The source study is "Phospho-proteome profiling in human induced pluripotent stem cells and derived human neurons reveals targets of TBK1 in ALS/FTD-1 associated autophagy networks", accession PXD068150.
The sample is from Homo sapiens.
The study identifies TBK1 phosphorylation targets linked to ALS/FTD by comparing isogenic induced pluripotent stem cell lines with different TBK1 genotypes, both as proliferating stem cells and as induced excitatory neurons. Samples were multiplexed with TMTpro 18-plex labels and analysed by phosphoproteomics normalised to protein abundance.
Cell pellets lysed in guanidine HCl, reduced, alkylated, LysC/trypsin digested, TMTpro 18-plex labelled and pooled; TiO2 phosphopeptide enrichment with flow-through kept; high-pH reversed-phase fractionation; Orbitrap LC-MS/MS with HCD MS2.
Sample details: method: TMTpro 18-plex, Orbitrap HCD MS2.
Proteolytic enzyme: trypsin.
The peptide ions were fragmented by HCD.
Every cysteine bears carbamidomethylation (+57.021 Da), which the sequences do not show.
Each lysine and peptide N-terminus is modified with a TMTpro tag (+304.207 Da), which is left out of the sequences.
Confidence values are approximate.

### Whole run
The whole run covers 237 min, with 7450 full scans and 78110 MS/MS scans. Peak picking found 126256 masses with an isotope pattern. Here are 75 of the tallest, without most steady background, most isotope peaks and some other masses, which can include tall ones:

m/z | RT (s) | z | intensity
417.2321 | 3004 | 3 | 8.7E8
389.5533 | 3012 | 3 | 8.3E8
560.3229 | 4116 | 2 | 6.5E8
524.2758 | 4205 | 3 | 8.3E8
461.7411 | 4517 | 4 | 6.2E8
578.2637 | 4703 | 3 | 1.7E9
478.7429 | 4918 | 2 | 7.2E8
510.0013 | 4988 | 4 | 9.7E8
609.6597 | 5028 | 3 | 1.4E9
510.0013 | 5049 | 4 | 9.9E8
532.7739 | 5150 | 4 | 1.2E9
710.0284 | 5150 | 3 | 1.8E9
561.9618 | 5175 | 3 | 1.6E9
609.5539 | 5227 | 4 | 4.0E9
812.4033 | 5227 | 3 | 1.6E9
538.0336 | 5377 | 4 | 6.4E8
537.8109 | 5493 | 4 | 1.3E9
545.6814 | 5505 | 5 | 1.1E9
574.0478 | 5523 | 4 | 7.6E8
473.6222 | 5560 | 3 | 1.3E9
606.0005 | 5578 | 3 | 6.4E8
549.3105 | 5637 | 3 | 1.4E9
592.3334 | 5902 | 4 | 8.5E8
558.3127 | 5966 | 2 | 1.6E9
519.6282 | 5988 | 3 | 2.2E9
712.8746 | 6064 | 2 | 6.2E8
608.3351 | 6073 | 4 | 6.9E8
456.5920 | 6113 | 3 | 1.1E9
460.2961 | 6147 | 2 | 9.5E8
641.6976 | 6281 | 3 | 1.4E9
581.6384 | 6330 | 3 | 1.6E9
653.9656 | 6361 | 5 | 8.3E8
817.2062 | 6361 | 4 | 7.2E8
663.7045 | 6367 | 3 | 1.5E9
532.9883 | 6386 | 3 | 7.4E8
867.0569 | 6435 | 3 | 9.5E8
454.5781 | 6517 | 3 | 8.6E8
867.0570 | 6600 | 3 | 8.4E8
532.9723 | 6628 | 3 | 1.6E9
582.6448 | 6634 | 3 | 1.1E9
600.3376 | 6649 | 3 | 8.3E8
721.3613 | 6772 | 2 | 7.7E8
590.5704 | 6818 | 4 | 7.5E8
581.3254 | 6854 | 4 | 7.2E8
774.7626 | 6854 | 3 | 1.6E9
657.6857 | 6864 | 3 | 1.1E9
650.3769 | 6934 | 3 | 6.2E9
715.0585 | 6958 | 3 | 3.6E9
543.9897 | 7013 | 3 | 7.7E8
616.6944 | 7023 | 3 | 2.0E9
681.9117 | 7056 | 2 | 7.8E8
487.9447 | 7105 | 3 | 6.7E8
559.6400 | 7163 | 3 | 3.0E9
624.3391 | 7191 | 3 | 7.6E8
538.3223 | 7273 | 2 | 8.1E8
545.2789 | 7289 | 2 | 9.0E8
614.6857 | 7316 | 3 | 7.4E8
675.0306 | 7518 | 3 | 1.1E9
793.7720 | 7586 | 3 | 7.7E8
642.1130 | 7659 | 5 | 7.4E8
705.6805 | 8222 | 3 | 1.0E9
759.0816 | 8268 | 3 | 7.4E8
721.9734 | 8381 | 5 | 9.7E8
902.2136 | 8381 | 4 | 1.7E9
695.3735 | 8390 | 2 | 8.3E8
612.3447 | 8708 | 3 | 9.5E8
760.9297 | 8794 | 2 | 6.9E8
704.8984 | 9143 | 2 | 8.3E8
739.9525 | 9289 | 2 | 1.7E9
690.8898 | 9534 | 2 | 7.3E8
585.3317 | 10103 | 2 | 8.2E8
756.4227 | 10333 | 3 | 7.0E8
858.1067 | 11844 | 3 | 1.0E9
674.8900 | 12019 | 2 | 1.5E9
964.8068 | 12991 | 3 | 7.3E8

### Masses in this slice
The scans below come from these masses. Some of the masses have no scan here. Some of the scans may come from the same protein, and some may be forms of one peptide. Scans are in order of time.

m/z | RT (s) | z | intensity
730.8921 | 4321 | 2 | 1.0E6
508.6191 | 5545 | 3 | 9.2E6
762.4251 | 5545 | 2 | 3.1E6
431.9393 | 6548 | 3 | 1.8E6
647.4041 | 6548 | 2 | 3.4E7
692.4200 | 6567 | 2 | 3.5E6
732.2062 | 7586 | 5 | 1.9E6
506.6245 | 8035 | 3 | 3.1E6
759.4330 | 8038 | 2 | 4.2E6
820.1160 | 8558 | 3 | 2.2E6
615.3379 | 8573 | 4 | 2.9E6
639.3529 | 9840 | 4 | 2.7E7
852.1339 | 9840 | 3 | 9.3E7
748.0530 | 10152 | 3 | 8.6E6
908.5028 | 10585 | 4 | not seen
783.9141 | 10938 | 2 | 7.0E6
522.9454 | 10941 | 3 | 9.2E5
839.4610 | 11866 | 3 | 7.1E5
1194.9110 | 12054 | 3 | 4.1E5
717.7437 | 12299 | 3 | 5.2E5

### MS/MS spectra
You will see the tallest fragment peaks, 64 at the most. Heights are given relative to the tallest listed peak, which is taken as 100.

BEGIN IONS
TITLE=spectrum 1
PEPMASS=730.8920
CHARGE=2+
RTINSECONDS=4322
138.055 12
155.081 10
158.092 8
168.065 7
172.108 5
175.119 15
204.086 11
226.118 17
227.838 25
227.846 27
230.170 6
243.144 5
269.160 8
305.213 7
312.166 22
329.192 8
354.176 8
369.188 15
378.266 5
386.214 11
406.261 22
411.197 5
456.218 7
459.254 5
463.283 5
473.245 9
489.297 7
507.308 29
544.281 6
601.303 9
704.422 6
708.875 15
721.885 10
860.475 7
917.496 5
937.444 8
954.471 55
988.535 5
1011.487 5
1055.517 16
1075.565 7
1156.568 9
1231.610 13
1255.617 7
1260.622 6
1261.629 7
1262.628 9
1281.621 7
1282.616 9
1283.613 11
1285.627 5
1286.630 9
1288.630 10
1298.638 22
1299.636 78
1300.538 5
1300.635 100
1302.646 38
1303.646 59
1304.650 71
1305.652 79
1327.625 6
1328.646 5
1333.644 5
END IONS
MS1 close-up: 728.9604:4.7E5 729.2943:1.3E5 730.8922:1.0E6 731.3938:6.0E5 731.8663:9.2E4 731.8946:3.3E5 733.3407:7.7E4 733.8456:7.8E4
Peak identities: 175.12 -> y1 | 329.19 -> y3 | 386.21 -> y4 | 473.25 -> y5 | 544.28 -> y6 | 601.30 -> y7 | 954.47 -> y10 | 1055.52 -> y11 | 406.26 -> b1 | 507.31 -> b2 | 860.48 -> b5 | 917.50 -> b6 | 988.54 -> b7 | 1075.57 -> b8 | 158.09 -> y1-NH3 | 312.17 -> y3-NH3 | 369.19 -> y4-NH3 | 456.22 -> y5-NH3 | 937.44 -> y10-NH3 | 489.30 -> b2-H2O | 378.27 -> a1 | 721.89 -> precursor-H2O++ | 354.18 -> internal-PQQ | 411.20 -> internal-PQQG | 305.21 -> intact tag
Putative peptide: TTPQQGASGPGR
Estimated confidence: 0.99
Next best: nothing close

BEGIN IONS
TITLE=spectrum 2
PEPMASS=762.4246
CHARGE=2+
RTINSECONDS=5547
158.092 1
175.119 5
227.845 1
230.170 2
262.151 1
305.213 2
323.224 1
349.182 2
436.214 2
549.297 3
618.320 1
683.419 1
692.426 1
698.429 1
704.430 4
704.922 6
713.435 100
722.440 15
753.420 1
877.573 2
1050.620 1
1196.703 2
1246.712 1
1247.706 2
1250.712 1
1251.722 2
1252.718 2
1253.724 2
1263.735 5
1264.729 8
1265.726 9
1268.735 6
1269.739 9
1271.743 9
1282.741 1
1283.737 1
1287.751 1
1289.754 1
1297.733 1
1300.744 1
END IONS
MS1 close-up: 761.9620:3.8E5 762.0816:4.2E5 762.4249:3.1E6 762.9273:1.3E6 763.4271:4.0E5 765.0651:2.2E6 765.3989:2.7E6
Peak identities: 175.12 -> y1 | 262.15 -> y2 | 349.18 -> y3 | 436.21 -> y4 | 549.30 -> y5 | 158.09 -> y1-NH3 | 618.32 -> y6-H3PO4 | 1050.62 -> y7-H3PO4 | 877.57 -> b3-H3PO4 | 713.44 -> precursor-H3PO4++ | 753.42 -> precursor-H2O++ | 305.21 -> intact tag
Putative peptide: AKS(ph)LSSSR
Estimated confidence: 0.99
Next best: nothing close

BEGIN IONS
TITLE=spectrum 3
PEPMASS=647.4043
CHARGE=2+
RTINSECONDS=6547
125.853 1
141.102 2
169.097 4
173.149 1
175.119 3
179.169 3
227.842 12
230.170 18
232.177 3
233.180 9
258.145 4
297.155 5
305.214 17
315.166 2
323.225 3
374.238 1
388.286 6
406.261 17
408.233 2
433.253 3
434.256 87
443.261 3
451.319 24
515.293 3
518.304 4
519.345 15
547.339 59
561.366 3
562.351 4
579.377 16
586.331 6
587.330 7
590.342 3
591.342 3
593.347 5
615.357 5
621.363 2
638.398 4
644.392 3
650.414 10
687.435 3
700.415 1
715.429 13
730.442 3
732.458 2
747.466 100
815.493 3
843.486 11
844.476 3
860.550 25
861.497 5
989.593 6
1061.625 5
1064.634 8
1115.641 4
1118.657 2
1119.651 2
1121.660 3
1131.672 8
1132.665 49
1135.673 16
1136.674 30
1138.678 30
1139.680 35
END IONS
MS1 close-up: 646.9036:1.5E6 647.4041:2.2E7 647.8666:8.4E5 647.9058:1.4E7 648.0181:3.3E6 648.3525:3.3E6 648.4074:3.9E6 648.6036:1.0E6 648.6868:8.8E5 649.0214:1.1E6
Peak identities: 451.32 -> y1 | 579.38 -> y3 | 650.41 -> y4 | 747.47 -> y5 | 374.24 -> y5++ | 860.55 -> y6 | 434.26 -> b1 | 547.34 -> b2 | 644.39 -> b3 | 715.43 -> b4 | 843.49 -> b6 | 561.37 -> y3-H2O | 562.35 -> y3-NH3 | 730.44 -> y5-NH3 | 406.26 -> a1 | 519.35 -> a2 | 687.44 -> a4 | 815.49 -> a6 | 638.40 -> precursor-H2O++ | 141.10 -> internal-PA-CO | 169.10 -> internal-PA | 297.16 -> internal-PAAG | 305.21 -> intact tag
Putative peptide: ELPAAGK
Estimated confidence: 0.98
Next best: nothing close

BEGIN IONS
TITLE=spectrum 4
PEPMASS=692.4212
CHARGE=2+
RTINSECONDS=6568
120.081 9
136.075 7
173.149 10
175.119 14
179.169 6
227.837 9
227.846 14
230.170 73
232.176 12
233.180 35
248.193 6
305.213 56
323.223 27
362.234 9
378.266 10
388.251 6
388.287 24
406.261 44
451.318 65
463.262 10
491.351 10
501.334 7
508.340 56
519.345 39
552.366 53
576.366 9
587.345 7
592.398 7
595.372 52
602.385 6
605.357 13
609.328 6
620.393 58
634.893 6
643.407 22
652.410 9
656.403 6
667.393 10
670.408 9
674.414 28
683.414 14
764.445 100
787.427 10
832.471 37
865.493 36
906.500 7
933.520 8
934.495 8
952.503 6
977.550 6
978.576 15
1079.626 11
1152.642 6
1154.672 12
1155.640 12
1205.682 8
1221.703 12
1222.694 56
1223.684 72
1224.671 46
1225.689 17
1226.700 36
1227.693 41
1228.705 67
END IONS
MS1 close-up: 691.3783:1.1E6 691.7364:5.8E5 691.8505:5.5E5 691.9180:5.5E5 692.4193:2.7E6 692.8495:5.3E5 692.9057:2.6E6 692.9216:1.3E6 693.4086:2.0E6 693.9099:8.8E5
Peak identities: 451.32 -> y1 | 552.37 -> y2 | 667.39 -> y3 | 764.45 -> y4 | 865.49 -> y5 | 978.58 -> y6 | 406.26 -> b1 | 519.35 -> b2 | 620.39 -> b3 | 832.47 -> b5 | 933.52 -> b6 | 501.33 -> b2-H2O | 602.39 -> b3-H2O | 378.27 -> a1 | 491.35 -> a2 | 592.40 -> a3 | 683.41 -> precursor-H2O++ | 305.21 -> intact tag
Putative peptide: TITPDTK
Estimated confidence: 0.99
Next best: nothing close

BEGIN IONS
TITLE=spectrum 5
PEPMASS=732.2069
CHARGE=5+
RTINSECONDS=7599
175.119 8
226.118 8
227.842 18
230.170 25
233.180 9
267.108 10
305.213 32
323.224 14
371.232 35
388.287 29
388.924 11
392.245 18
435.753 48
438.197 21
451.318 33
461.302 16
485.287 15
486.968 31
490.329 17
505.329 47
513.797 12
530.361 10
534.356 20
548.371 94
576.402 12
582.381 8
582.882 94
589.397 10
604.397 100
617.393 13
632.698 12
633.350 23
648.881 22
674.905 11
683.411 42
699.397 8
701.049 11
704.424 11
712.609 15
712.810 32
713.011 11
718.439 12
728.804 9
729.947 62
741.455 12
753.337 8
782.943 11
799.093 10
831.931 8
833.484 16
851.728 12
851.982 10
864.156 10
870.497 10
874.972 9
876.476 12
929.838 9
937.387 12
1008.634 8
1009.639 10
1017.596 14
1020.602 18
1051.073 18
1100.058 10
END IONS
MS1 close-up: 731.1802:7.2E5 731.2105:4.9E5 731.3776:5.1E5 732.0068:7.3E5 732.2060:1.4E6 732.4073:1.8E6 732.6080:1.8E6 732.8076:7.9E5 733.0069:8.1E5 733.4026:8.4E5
Peak identities: 451.32 -> y1 | 534.36 -> y4++ | 582.88 -> y5++ | 388.92 -> y5+++ | 831.93 -> y9++ | 1100.06 -> y14++ | 929.84 -> y17+++ | 392.25 -> b1 | 505.33 -> b2 | 604.40 -> b3 | 741.46 -> b4 | 371.23 -> b4++ | 870.50 -> b5 | 435.75 -> b5++ | 485.29 -> b6++ | 513.80 -> b7++ | 729.95 -> b8++ | 486.97 -> b8+++ | 632.70 -> b12+++ | 699.40 -> b14+++ | 617.39 -> y6-H3PO4++ | 674.91 -> y7-H3PO4++ | 782.94 -> y9-H3PO4++ | 1051.07 -> y14-H3PO4++ | 576.40 -> a3 | 712.61 -> precursor-H3PO4^5 | 728.80 -> precursor-NH3^5 | 226.12 -> internal-PQ | 267.11 -> internal-HE | 438.20 -> internal-PPQD | 490.33 -> internal-GK | 530.36 -> internal-KP | 589.40 -> internal-VGK | 718.44 -> internal-EVGK | 305.21 -> intact tag | 712.81 -> precursor-H3PO4^5 iso1 | 713.01 -> precursor-H3PO4^5 iso2
Putative peptide: SLVHEVGKPPQDVTDDS(ph)PPSKK
Estimated confidence: 0.98
Next best: nothing close

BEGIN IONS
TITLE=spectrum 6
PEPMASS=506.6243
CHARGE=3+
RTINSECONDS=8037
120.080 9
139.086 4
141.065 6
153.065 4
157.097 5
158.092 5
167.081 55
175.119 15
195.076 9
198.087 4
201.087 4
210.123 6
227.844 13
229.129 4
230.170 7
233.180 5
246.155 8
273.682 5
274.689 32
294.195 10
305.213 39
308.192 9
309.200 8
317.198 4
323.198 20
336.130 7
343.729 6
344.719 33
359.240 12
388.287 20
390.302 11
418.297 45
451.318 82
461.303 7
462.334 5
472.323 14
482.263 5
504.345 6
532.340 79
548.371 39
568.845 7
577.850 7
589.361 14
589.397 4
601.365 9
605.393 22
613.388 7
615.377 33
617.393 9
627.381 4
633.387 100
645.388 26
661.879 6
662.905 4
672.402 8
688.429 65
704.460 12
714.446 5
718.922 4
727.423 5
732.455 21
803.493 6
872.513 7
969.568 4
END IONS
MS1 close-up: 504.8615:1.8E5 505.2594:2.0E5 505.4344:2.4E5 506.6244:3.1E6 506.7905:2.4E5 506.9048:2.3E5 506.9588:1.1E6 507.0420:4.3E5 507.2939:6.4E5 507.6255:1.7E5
Peak identities: 451.32 -> y1 | 548.37 -> y2 | 274.69 -> y2++ | 418.30 -> b1 | 532.34 -> b2 | 633.39 -> b3 | 732.46 -> b4 | 803.49 -> b5 | 617.39 -> y3-H3PO4 | 309.20 -> y3-H3PO4++ | 688.43 -> y4-H3PO4 | 344.72 -> y4-H3PO4++ | 615.38 -> b3-H2O | 714.45 -> b4-H2O | 872.51 -> b6-H3PO4 | 969.57 -> b7-H3PO4 | 390.30 -> a1 | 504.35 -> a2 | 605.39 -> a3 | 704.46 -> a4 | 305.21 -> intact tag
Putative peptide: LNTVAS(ph)PK
Estimated confidence: 0.99
Next best: nothing close

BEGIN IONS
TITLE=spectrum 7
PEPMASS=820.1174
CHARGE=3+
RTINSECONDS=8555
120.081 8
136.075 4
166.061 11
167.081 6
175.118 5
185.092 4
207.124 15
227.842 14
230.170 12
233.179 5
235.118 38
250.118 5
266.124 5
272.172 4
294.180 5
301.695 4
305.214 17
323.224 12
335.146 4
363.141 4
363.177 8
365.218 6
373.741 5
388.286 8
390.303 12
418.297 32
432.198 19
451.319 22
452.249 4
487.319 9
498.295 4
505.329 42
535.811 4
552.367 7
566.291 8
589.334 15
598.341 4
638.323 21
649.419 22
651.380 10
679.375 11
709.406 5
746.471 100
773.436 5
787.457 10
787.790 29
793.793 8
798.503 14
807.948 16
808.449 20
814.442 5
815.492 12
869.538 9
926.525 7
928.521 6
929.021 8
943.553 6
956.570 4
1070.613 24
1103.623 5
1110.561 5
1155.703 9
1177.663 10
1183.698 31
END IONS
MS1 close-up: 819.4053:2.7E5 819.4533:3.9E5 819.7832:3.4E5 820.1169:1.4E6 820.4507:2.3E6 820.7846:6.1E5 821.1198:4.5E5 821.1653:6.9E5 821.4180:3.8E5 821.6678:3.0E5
Peak identities: 451.32 -> y1 | 552.37 -> y2 | 649.42 -> y3 | 746.47 -> y4 | 373.74 -> y4++ | 638.32 -> y8++ | 418.30 -> b1 | 505.33 -> b2 | 798.50 -> b5 | 869.54 -> b6 | 956.57 -> b7 | 1070.61 -> b9 | 1183.70 -> b10 | 709.41 -> b12++ | 773.44 -> b13++ | 815.49 -> y5-H3PO4 | 943.55 -> y6-H3PO4 | 1177.66 -> y8-H3PO4 | 589.33 -> y8-H3PO4++ | 928.52 -> y16-H3PO4++ | 487.32 -> b2-H2O | 807.95 -> b14-H3PO4++ | 390.30 -> a1 | 1155.70 -> a10 | 787.46 -> precursor-H3PO4+++ | 814.44 -> precursor-NH3+++ | 167.08 -> internal-SP-H2O | 185.09 -> internal-SP | 207.12 -> internal-PH-CO | 235.12 -> internal-PH | 266.12 -> internal-HQ | 294.18 -> internal-PPV | 363.18 -> internal-PHQ | 365.22 -> internal-PPVA | 452.25 -> internal-PPVAS | 305.21 -> intact tag | 808.45 -> b14-H3PO4++ iso1 | 929.02 -> y16-H3PO4++ iso1
Putative peptide: LSPPVASGGIPHQS(ph)PPTK
Estimated confidence: 0.99
Next best: nothing close

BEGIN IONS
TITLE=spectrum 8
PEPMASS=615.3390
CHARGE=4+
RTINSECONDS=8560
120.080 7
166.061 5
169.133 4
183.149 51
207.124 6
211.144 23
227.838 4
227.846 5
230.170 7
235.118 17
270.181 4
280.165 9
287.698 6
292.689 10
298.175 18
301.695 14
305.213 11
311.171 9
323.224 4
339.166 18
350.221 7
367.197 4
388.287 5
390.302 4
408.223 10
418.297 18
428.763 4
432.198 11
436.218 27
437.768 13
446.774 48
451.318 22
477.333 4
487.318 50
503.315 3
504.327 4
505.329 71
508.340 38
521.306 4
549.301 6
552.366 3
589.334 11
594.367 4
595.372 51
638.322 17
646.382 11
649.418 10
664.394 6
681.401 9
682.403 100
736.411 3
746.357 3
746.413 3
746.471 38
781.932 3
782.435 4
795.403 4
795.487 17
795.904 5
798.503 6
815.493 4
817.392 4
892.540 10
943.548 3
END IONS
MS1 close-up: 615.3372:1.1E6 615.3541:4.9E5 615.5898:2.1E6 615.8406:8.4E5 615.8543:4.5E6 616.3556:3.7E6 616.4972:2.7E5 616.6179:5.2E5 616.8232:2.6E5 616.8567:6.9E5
The same neutral mass as scan 7, in a different charge state and at about the same time. Recurring here: scan 7's b1, b2, b5, y1, y2, y3, y4 and y8++.
Peak identities: 451.32 -> y1 | 552.37 -> y2 | 649.42 -> y3 | 746.47 -> y4 | 638.32 -> y8++ | 795.40 -> y12++ | 418.30 -> b1 | 505.33 -> b2 | 798.50 -> b5 | 815.49 -> y5-H3PO4 | 943.55 -> y6-H3PO4 | 589.33 -> y8-H3PO4++ | 746.41 -> y12-H3PO4++ | 781.93 -> y13-H3PO4++ | 487.32 -> b2-H2O | 390.30 -> a1 | 477.33 -> a2 | 305.21 -> intact tag | 782.44 -> y13-H3PO4++ iso1 | 795.90 -> y12++ iso1
Putative peptide: LSPPVASGGIPHQS(ph)PPTK
Estimated confidence: 0.99
Next best: nothing close

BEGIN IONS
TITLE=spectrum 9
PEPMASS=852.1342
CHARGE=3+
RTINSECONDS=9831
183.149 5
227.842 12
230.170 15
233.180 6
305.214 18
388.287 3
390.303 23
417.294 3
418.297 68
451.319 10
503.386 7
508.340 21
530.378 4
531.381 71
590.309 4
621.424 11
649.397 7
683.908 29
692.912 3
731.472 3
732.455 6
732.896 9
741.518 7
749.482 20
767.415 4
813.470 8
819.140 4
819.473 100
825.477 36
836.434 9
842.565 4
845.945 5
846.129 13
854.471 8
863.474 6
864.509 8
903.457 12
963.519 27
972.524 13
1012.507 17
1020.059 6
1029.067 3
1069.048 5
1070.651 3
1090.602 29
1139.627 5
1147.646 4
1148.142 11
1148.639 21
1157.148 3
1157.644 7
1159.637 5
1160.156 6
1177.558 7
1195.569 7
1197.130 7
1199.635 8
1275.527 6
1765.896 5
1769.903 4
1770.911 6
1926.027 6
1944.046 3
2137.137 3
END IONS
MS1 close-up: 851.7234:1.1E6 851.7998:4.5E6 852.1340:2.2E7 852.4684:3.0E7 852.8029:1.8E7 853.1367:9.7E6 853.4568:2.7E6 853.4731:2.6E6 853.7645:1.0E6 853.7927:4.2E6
Peak identities: 451.32 -> y1 | 508.34 -> y2 | 621.42 -> y3 | 749.48 -> y4 | 864.51 -> y5 | 1090.60 -> y7 | 1012.51 -> y16++ | 1069.05 -> y17++ | 418.30 -> b1 | 531.38 -> b2 | 741.52 -> b4 | 842.57 -> b5 | 1070.65 -> b8 | 649.40 -> b10++ | 732.90 -> b11++ | 845.95 -> b13++ | 903.46 -> b14++ | 731.47 -> y4-H2O | 732.46 -> y4-NH3 | 1926.03 -> y16-H3PO4 | 963.52 -> y16-H3PO4++ | 1020.06 -> y17-H3PO4++ | 683.91 -> b11-H3PO4++ | 854.47 -> b14-H3PO4++ | 390.30 -> a1 | 503.39 -> a2 | 819.47 -> precursor-H3PO4+++ | 846.13 -> precursor-H2O+++ | 305.21 -> intact tag
Putative peptide: LIPITGGNARS(ph)PEDQLGK
Estimated confidence: 0.99
Next best: nothing close

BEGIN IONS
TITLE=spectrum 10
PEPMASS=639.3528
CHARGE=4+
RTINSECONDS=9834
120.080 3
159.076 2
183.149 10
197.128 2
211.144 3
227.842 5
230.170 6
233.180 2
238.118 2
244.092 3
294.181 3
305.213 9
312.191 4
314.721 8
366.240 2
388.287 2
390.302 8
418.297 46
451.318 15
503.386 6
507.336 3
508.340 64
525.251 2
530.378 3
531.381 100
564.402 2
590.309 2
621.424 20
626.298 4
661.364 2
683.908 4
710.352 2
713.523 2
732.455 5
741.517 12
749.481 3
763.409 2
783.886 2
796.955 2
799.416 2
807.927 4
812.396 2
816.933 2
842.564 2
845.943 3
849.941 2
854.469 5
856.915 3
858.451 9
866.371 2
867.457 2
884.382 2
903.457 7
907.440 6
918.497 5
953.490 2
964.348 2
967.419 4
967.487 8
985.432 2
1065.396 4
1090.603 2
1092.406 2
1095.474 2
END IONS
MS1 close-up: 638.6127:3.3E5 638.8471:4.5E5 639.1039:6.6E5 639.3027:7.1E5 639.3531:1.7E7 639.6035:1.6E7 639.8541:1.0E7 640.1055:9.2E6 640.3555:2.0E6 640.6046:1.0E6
The same neutral mass as scan 9, in a different charge state and at about the same time. Shared peaks include scan 9's b5, b13++, b14++, y1, y2, y3, y4 and y7.
Peak identities: 451.32 -> y1 | 508.34 -> y2 | 621.42 -> y3 | 749.48 -> y4 | 1090.60 -> y7 | 856.92 -> y13++ | 907.44 -> y14++ | 418.30 -> b1 | 531.38 -> b2 | 741.52 -> b4 | 842.56 -> b5 | 845.94 -> b13++ | 903.46 -> b14++ | 967.49 -> b15++ | 732.46 -> y4-NH3 | 807.93 -> y13-H3PO4++ | 858.45 -> y14-H3PO4++ | 683.91 -> b11-H3PO4++ | 796.96 -> b13-H3PO4++ | 854.47 -> b14-H3PO4++ | 918.50 -> b15-H3PO4++ | 390.30 -> a1 | 503.39 -> a2 | 713.52 -> a4 | 159.08 -> internal-TG | 183.15 -> internal-IP-CO | 211.14 -> internal-IP | 244.09 -> internal-DQ | 294.18 -> internal-PIT-H2O | 312.19 -> internal-PIT | 305.21 -> intact tag
Putative peptide: LIPITGGNARS(ph)PEDQLGK
Estimated confidence: 0.99
Next best: nothing close

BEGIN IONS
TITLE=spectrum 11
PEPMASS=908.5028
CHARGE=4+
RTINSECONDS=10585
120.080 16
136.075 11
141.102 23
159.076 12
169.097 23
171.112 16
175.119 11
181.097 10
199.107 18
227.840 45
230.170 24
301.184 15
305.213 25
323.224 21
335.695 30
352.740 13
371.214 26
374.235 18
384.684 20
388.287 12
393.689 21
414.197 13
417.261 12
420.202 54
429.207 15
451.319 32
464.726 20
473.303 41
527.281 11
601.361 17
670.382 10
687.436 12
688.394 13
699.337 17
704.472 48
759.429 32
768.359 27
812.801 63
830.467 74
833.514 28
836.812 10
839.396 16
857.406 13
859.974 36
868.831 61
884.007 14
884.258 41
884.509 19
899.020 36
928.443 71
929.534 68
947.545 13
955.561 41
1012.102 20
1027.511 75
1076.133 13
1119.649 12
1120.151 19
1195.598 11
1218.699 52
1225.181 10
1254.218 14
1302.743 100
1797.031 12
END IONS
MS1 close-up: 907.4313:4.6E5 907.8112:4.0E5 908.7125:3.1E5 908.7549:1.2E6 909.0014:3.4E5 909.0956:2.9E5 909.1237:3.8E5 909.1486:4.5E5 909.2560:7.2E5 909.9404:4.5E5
Peak identities: 451.32 -> y1 | 704.47 -> y3 | 352.74 -> y3++ | 833.51 -> y4 | 417.26 -> y4++ | 1797.03 -> y10 | 899.02 -> y10++ | 955.56 -> y11++ | 1012.10 -> y12++ | 1076.13 -> y13++ | 1119.65 -> y14++ | 1218.70 -> y16++ | 812.80 -> y16+++ | 1254.22 -> y17++ | 1302.74 -> y18++ | 868.83 -> y18+++ | 699.34 -> b3 | 857.41 -> b5 | 928.44 -> b6 | 1027.51 -> b7 | 1195.60 -> b9 | 473.30 -> b2-H3PO4 | 601.36 -> b3-H3PO4 | 688.39 -> b4-H3PO4 | 768.36 -> b4-H2O | 759.43 -> b5-H3PO4 | 839.40 -> b5-H2O | 830.47 -> b6-H3PO4 | 929.53 -> b7-H3PO4 | 884.01 -> precursor-H3PO4++++ | 141.10 -> internal-PA-CO | 159.08 -> internal-SA | 169.10 -> internal-PA | 171.11 -> internal-AV | 181.10 -> internal-PT-H2O | 199.11 -> internal-PT | 414.20 -> internal-PTSQ | 527.28 -> internal-PTSQL | 305.21 -> intact tag | 884.26 -> precursor-H3PO4++++ iso1 | 884.51 -> precursor-H3PO4++++ iso2 | 1120.15 -> y14++ iso1
Putative peptide: S(ph)VQSAAVPAPTSQLLSSLEKDEPRK
Estimated confidence: 0.99
Next best: nothing close

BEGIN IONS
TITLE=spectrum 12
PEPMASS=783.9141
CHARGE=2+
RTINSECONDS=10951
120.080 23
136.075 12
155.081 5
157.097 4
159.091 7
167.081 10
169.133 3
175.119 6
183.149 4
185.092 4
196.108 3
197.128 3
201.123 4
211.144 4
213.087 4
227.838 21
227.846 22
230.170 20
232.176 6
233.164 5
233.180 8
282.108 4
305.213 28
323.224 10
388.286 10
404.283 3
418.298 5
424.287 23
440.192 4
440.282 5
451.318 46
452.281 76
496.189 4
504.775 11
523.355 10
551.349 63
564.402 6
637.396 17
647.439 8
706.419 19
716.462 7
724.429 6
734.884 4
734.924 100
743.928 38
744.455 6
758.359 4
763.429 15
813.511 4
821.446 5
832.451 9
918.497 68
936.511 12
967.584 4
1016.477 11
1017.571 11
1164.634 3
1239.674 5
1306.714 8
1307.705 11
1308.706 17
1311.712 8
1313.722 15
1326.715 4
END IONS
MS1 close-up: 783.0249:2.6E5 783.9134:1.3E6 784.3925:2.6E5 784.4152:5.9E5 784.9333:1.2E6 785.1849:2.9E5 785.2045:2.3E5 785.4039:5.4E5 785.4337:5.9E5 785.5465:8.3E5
Peak identities: 451.32 -> y1 | 637.40 -> y2 | 1016.48 -> y5 | 452.28 -> b1 | 551.35 -> b2 | 763.43 -> b4 | 706.42 -> y3-H3PO4 | 821.45 -> y4-H3PO4 | 918.50 -> y5-H3PO4 | 1017.57 -> y6-H3PO4 | 832.45 -> b5-H3PO4 | 424.29 -> a1 | 523.36 -> a2 | 734.92 -> precursor-H3PO4++ | 169.13 -> internal-VP-CO | 185.09 -> internal-PD-CO | 197.13 -> internal-VP | 213.09 -> internal-PD | 120.08 -> imm. F | 159.09 -> imm. W | 305.21 -> intact tag
Putative peptide: FVPDS(ph)WK
Estimated confidence: 0.90
Next best: nothing close

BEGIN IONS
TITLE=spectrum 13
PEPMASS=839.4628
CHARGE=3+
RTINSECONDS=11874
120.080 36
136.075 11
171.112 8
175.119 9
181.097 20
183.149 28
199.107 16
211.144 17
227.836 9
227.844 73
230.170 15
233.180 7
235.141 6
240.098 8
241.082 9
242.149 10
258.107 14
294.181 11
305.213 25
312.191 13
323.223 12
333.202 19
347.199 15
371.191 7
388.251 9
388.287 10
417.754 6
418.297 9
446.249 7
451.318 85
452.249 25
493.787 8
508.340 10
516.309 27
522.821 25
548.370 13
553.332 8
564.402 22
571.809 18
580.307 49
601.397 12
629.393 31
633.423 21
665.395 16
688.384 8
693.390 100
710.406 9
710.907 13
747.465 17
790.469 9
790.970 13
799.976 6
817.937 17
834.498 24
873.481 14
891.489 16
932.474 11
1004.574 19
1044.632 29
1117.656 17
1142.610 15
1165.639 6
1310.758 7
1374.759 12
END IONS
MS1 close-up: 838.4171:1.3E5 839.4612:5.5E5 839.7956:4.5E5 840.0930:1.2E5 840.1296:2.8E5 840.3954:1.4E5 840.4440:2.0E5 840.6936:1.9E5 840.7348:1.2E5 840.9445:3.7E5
Peak identities: 451.32 -> y1 | 564.40 -> y2 | 932.47 -> y5 | 1142.61 -> y7 | 571.81 -> y7++ | 452.25 -> b1 | 580.31 -> b2 | 693.39 -> b3 | 891.49 -> b5 | 1004.57 -> b6 | 1117.66 -> b7 | 1374.76 -> b9 | 633.42 -> y3-H3PO4 | 747.47 -> y4-H3PO4 | 834.50 -> y5-H3PO4 | 417.75 -> y5-H3PO4++ | 1044.63 -> y7-H3PO4 | 522.82 -> y7-H3PO4++ | 516.31 -> b2-CH4SO | 629.39 -> b3-CH4SO | 873.48 -> b5-H2O | 1310.76 -> b9-CH4SO | 665.40 -> a3 | 171.11 -> internal-PT-CO | 181.10 -> internal-PT-H2O | 183.15 -> internal-IP-CO | 199.11 -> internal-PT | 211.14 -> internal-IP | 240.10 -> internal-QE-H2O | 242.15 -> internal-QI | 258.11 -> internal-QE | 294.18 -> internal-IPT-H2O | 312.19 -> internal-IPT | 371.19 -> internal-LQE | 553.33 -> internal-PTLLQ | 305.21 -> intact tag
Putative peptide: M(ox)QIPTLLQEPLSNS(ph)LK
Estimated confidence: 0.98
Next best: nothing close

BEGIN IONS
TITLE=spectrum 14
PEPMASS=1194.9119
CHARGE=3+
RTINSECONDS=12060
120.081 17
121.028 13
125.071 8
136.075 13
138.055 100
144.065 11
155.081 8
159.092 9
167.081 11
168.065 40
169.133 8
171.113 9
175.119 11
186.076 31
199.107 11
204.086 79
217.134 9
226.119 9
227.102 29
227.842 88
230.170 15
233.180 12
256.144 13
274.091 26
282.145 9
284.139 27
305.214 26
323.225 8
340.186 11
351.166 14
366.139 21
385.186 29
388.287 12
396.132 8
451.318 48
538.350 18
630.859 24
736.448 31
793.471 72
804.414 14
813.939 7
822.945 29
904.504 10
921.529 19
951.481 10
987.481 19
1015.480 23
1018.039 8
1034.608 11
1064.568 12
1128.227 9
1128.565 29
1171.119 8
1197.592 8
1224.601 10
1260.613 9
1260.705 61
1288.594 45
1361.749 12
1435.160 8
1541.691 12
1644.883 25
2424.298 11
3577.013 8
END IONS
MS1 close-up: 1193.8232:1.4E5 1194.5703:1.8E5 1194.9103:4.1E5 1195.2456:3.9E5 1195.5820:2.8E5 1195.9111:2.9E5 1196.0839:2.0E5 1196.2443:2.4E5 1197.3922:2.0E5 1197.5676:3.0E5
Peak identities: 451.32 -> y1 | 538.35 -> y2 | 736.45 -> y4 | 793.47 -> y5 | 921.53 -> y6 | 1034.61 -> y7 | 1260.71 -> y9 | 630.86 -> y9++ | 1361.75 -> y10 | 1644.88 -> y12 | 822.95 -> y12++ | 1015.48 -> b6 | 1128.57 -> b7 | 1288.59 -> b8 | 904.50 -> y6-NH3 | 813.94 -> y12-H2O++ | 804.41 -> b5-CH4SO | 951.48 -> b6-CH4SO | 1064.57 -> b7-CH4SO | 1224.60 -> b8-CH4SO | 1541.69 -> b11-H3PO4 | 987.48 -> a6 | 340.19 -> internal-PEL | 385.19 -> internal-TPW | 120.08 -> imm. F | 159.09 -> imm. W | 305.21 -> intact tag
Putative peptide: SNM(ox)TNFLCPSS(ph)PTTPWTPELQGPTSK
Estimated confidence: 0.70
Next best: SNM(ox)TNFLCPS(ph)SPTTPWTPELQGPTSK (0.15); SNM(ox)TNFLCPSSPTT(ph)PWTPELQGPTSK (0.05)

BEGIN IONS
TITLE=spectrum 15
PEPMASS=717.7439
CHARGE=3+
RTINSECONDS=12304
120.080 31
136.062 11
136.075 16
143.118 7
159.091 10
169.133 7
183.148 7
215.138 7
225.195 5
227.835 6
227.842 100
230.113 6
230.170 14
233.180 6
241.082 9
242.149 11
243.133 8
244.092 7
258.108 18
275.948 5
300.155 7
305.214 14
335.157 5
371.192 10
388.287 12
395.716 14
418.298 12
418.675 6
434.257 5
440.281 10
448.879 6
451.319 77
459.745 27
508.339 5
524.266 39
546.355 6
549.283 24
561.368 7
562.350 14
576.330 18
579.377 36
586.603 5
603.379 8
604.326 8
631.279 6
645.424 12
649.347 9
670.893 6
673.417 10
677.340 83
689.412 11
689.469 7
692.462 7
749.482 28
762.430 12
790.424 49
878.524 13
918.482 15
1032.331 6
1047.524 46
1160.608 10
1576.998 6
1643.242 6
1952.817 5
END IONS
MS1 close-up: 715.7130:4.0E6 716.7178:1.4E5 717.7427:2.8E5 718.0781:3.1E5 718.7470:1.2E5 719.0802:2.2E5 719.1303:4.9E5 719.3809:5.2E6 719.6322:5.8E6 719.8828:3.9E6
Peak identities: 451.32 -> y1 | 579.38 -> y2 | 692.46 -> y3 | 749.48 -> y4 | 878.52 -> y5 | 434.26 -> b1 | 549.28 -> b2 | 677.34 -> b3 | 790.42 -> b4 | 918.48 -> b5 | 1047.52 -> b6 | 1160.61 -> b7 | 561.37 -> y2-H2O | 562.35 -> y2-NH3 | 649.35 -> a3 | 762.43 -> a4 | 215.14 -> internal-EI-CO | 230.11 -> internal-QE-CO | 242.15 -> internal-QI | 243.13 -> internal-EI | 244.09 -> internal-DQ | 258.11 -> internal-QE | 300.16 -> internal-LEG | 371.19 -> internal-IQE | 305.21 -> intact tag
Putative peptide: EDQIQEILEGLQK
Estimated confidence: 0.99
Next best: nothing close

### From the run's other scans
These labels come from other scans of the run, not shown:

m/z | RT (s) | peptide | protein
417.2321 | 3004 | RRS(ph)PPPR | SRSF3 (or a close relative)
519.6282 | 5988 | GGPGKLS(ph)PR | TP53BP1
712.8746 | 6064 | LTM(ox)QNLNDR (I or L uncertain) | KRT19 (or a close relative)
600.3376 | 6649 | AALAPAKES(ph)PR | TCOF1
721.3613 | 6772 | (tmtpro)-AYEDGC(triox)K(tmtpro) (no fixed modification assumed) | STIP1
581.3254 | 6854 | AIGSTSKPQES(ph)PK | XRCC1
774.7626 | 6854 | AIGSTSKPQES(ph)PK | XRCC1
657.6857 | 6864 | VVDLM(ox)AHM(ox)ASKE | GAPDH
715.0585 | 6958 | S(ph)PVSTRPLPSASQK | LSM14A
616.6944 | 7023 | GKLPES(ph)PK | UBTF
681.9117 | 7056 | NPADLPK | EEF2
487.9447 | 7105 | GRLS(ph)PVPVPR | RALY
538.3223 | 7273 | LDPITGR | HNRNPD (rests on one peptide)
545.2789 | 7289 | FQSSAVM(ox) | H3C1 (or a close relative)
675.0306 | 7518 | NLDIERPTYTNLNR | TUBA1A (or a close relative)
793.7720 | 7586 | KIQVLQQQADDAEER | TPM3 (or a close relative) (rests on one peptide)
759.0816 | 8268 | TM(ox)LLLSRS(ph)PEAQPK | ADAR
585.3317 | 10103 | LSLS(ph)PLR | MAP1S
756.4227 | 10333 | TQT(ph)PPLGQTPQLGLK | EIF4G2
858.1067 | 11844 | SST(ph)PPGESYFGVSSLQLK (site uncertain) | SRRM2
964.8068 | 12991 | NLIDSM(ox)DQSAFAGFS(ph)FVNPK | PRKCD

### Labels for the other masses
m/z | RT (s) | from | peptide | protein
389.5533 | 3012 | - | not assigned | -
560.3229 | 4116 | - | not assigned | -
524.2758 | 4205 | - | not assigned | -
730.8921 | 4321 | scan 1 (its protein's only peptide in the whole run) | TTPQQGASGPGR | ARHGEF5 (rests on one peptide)
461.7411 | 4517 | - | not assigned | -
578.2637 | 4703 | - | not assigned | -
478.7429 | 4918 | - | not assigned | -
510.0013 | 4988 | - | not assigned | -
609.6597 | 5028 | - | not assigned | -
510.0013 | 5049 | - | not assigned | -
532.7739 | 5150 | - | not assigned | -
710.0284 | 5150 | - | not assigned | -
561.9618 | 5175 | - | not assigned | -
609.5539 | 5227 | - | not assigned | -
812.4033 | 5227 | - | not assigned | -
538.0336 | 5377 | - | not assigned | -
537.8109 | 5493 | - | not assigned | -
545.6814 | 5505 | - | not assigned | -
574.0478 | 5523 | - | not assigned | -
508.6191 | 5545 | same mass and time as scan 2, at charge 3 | AKS(ph)LSSSR | SPEN
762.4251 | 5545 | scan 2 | AKS(ph)LSSSR | SPEN
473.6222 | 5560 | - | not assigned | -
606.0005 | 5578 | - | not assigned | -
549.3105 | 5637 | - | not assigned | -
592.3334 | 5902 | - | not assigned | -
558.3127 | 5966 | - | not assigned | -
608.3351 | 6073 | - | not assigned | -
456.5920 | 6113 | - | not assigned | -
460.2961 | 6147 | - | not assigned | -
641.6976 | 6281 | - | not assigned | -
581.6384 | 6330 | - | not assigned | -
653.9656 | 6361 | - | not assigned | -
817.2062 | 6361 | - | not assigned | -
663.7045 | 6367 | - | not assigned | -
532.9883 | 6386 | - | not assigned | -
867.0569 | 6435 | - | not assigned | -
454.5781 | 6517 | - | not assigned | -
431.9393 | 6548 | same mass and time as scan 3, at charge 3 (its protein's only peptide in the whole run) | ELPAAGK | AFG1L (rests on one peptide)
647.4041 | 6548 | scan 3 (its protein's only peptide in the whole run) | ELPAAGK | AFG1L (rests on one peptide)
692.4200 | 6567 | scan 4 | TITPDTK | SPEN
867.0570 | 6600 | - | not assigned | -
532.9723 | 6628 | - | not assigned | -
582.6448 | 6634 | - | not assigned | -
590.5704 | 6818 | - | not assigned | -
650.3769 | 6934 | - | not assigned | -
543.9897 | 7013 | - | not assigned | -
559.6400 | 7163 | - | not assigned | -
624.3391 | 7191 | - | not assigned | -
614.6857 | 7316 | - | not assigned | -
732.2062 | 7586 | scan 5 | SLVHEVGKPPQDVTDDS(ph)PPSKK | SPEN
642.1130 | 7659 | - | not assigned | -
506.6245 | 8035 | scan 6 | LNTVAS(ph)PK | SPEN
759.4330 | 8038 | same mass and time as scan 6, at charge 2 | LNTVAS(ph)PK | SPEN
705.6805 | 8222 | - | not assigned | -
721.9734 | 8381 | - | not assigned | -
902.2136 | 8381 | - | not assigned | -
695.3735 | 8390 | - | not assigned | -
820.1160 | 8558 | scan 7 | LSPPVASGGIPHQS(ph)PPTK | SPEN
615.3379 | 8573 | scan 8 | LSPPVASGGIPHQS(ph)PPTK | SPEN
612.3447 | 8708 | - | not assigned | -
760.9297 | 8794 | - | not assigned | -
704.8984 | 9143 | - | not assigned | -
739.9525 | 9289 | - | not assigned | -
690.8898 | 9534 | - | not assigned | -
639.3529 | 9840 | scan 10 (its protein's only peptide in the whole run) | LIPITGGNARS(ph)PEDQLGK | TASOR (rests on one peptide)
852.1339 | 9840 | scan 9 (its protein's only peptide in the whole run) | LIPITGGNARS(ph)PEDQLGK | TASOR (rests on one peptide)
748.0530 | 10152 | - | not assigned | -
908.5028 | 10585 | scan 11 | S(ph)VQSAAVPAPTSQLLSSLEKDEPRK | SPEN
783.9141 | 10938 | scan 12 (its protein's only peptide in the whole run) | FVPDS(ph)WK | MARVELD2 (rests on one peptide)
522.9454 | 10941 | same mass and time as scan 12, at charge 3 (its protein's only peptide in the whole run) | FVPDS(ph)WK | MARVELD2 (rests on one peptide)
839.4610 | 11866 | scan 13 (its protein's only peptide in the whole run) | M(ox)QIPTLLQEPLSNS(ph)LK | ZBTB33 (rests on one peptide)
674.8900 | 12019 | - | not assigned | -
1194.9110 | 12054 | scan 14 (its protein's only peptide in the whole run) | SNM(ox)TNFLCPSS(ph)PTTPWTPELQGPTSK (site uncertain) | ARHGEF5 (rests on one peptide)
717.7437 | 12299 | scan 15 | EDQIQEILEGLQK | ZNF292

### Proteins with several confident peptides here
- Scans 1 and 14: 2 peptides of Rho guanine nucleotide exchange factor 5 (ARHGEF5, Q12774). These scans cover residues 926-951 and 971-982 of its 1597 residues.
- Scans 2, 4, 5, 6, 7, 8 and 11: 6 peptides of Msx2-interacting protein (SPEN, Q96T58). These scans cover residues 309-333, 1057-1064, 1206-1227, 1439-1445, 1451-1458 and 2480-2497 of its 3664 residues.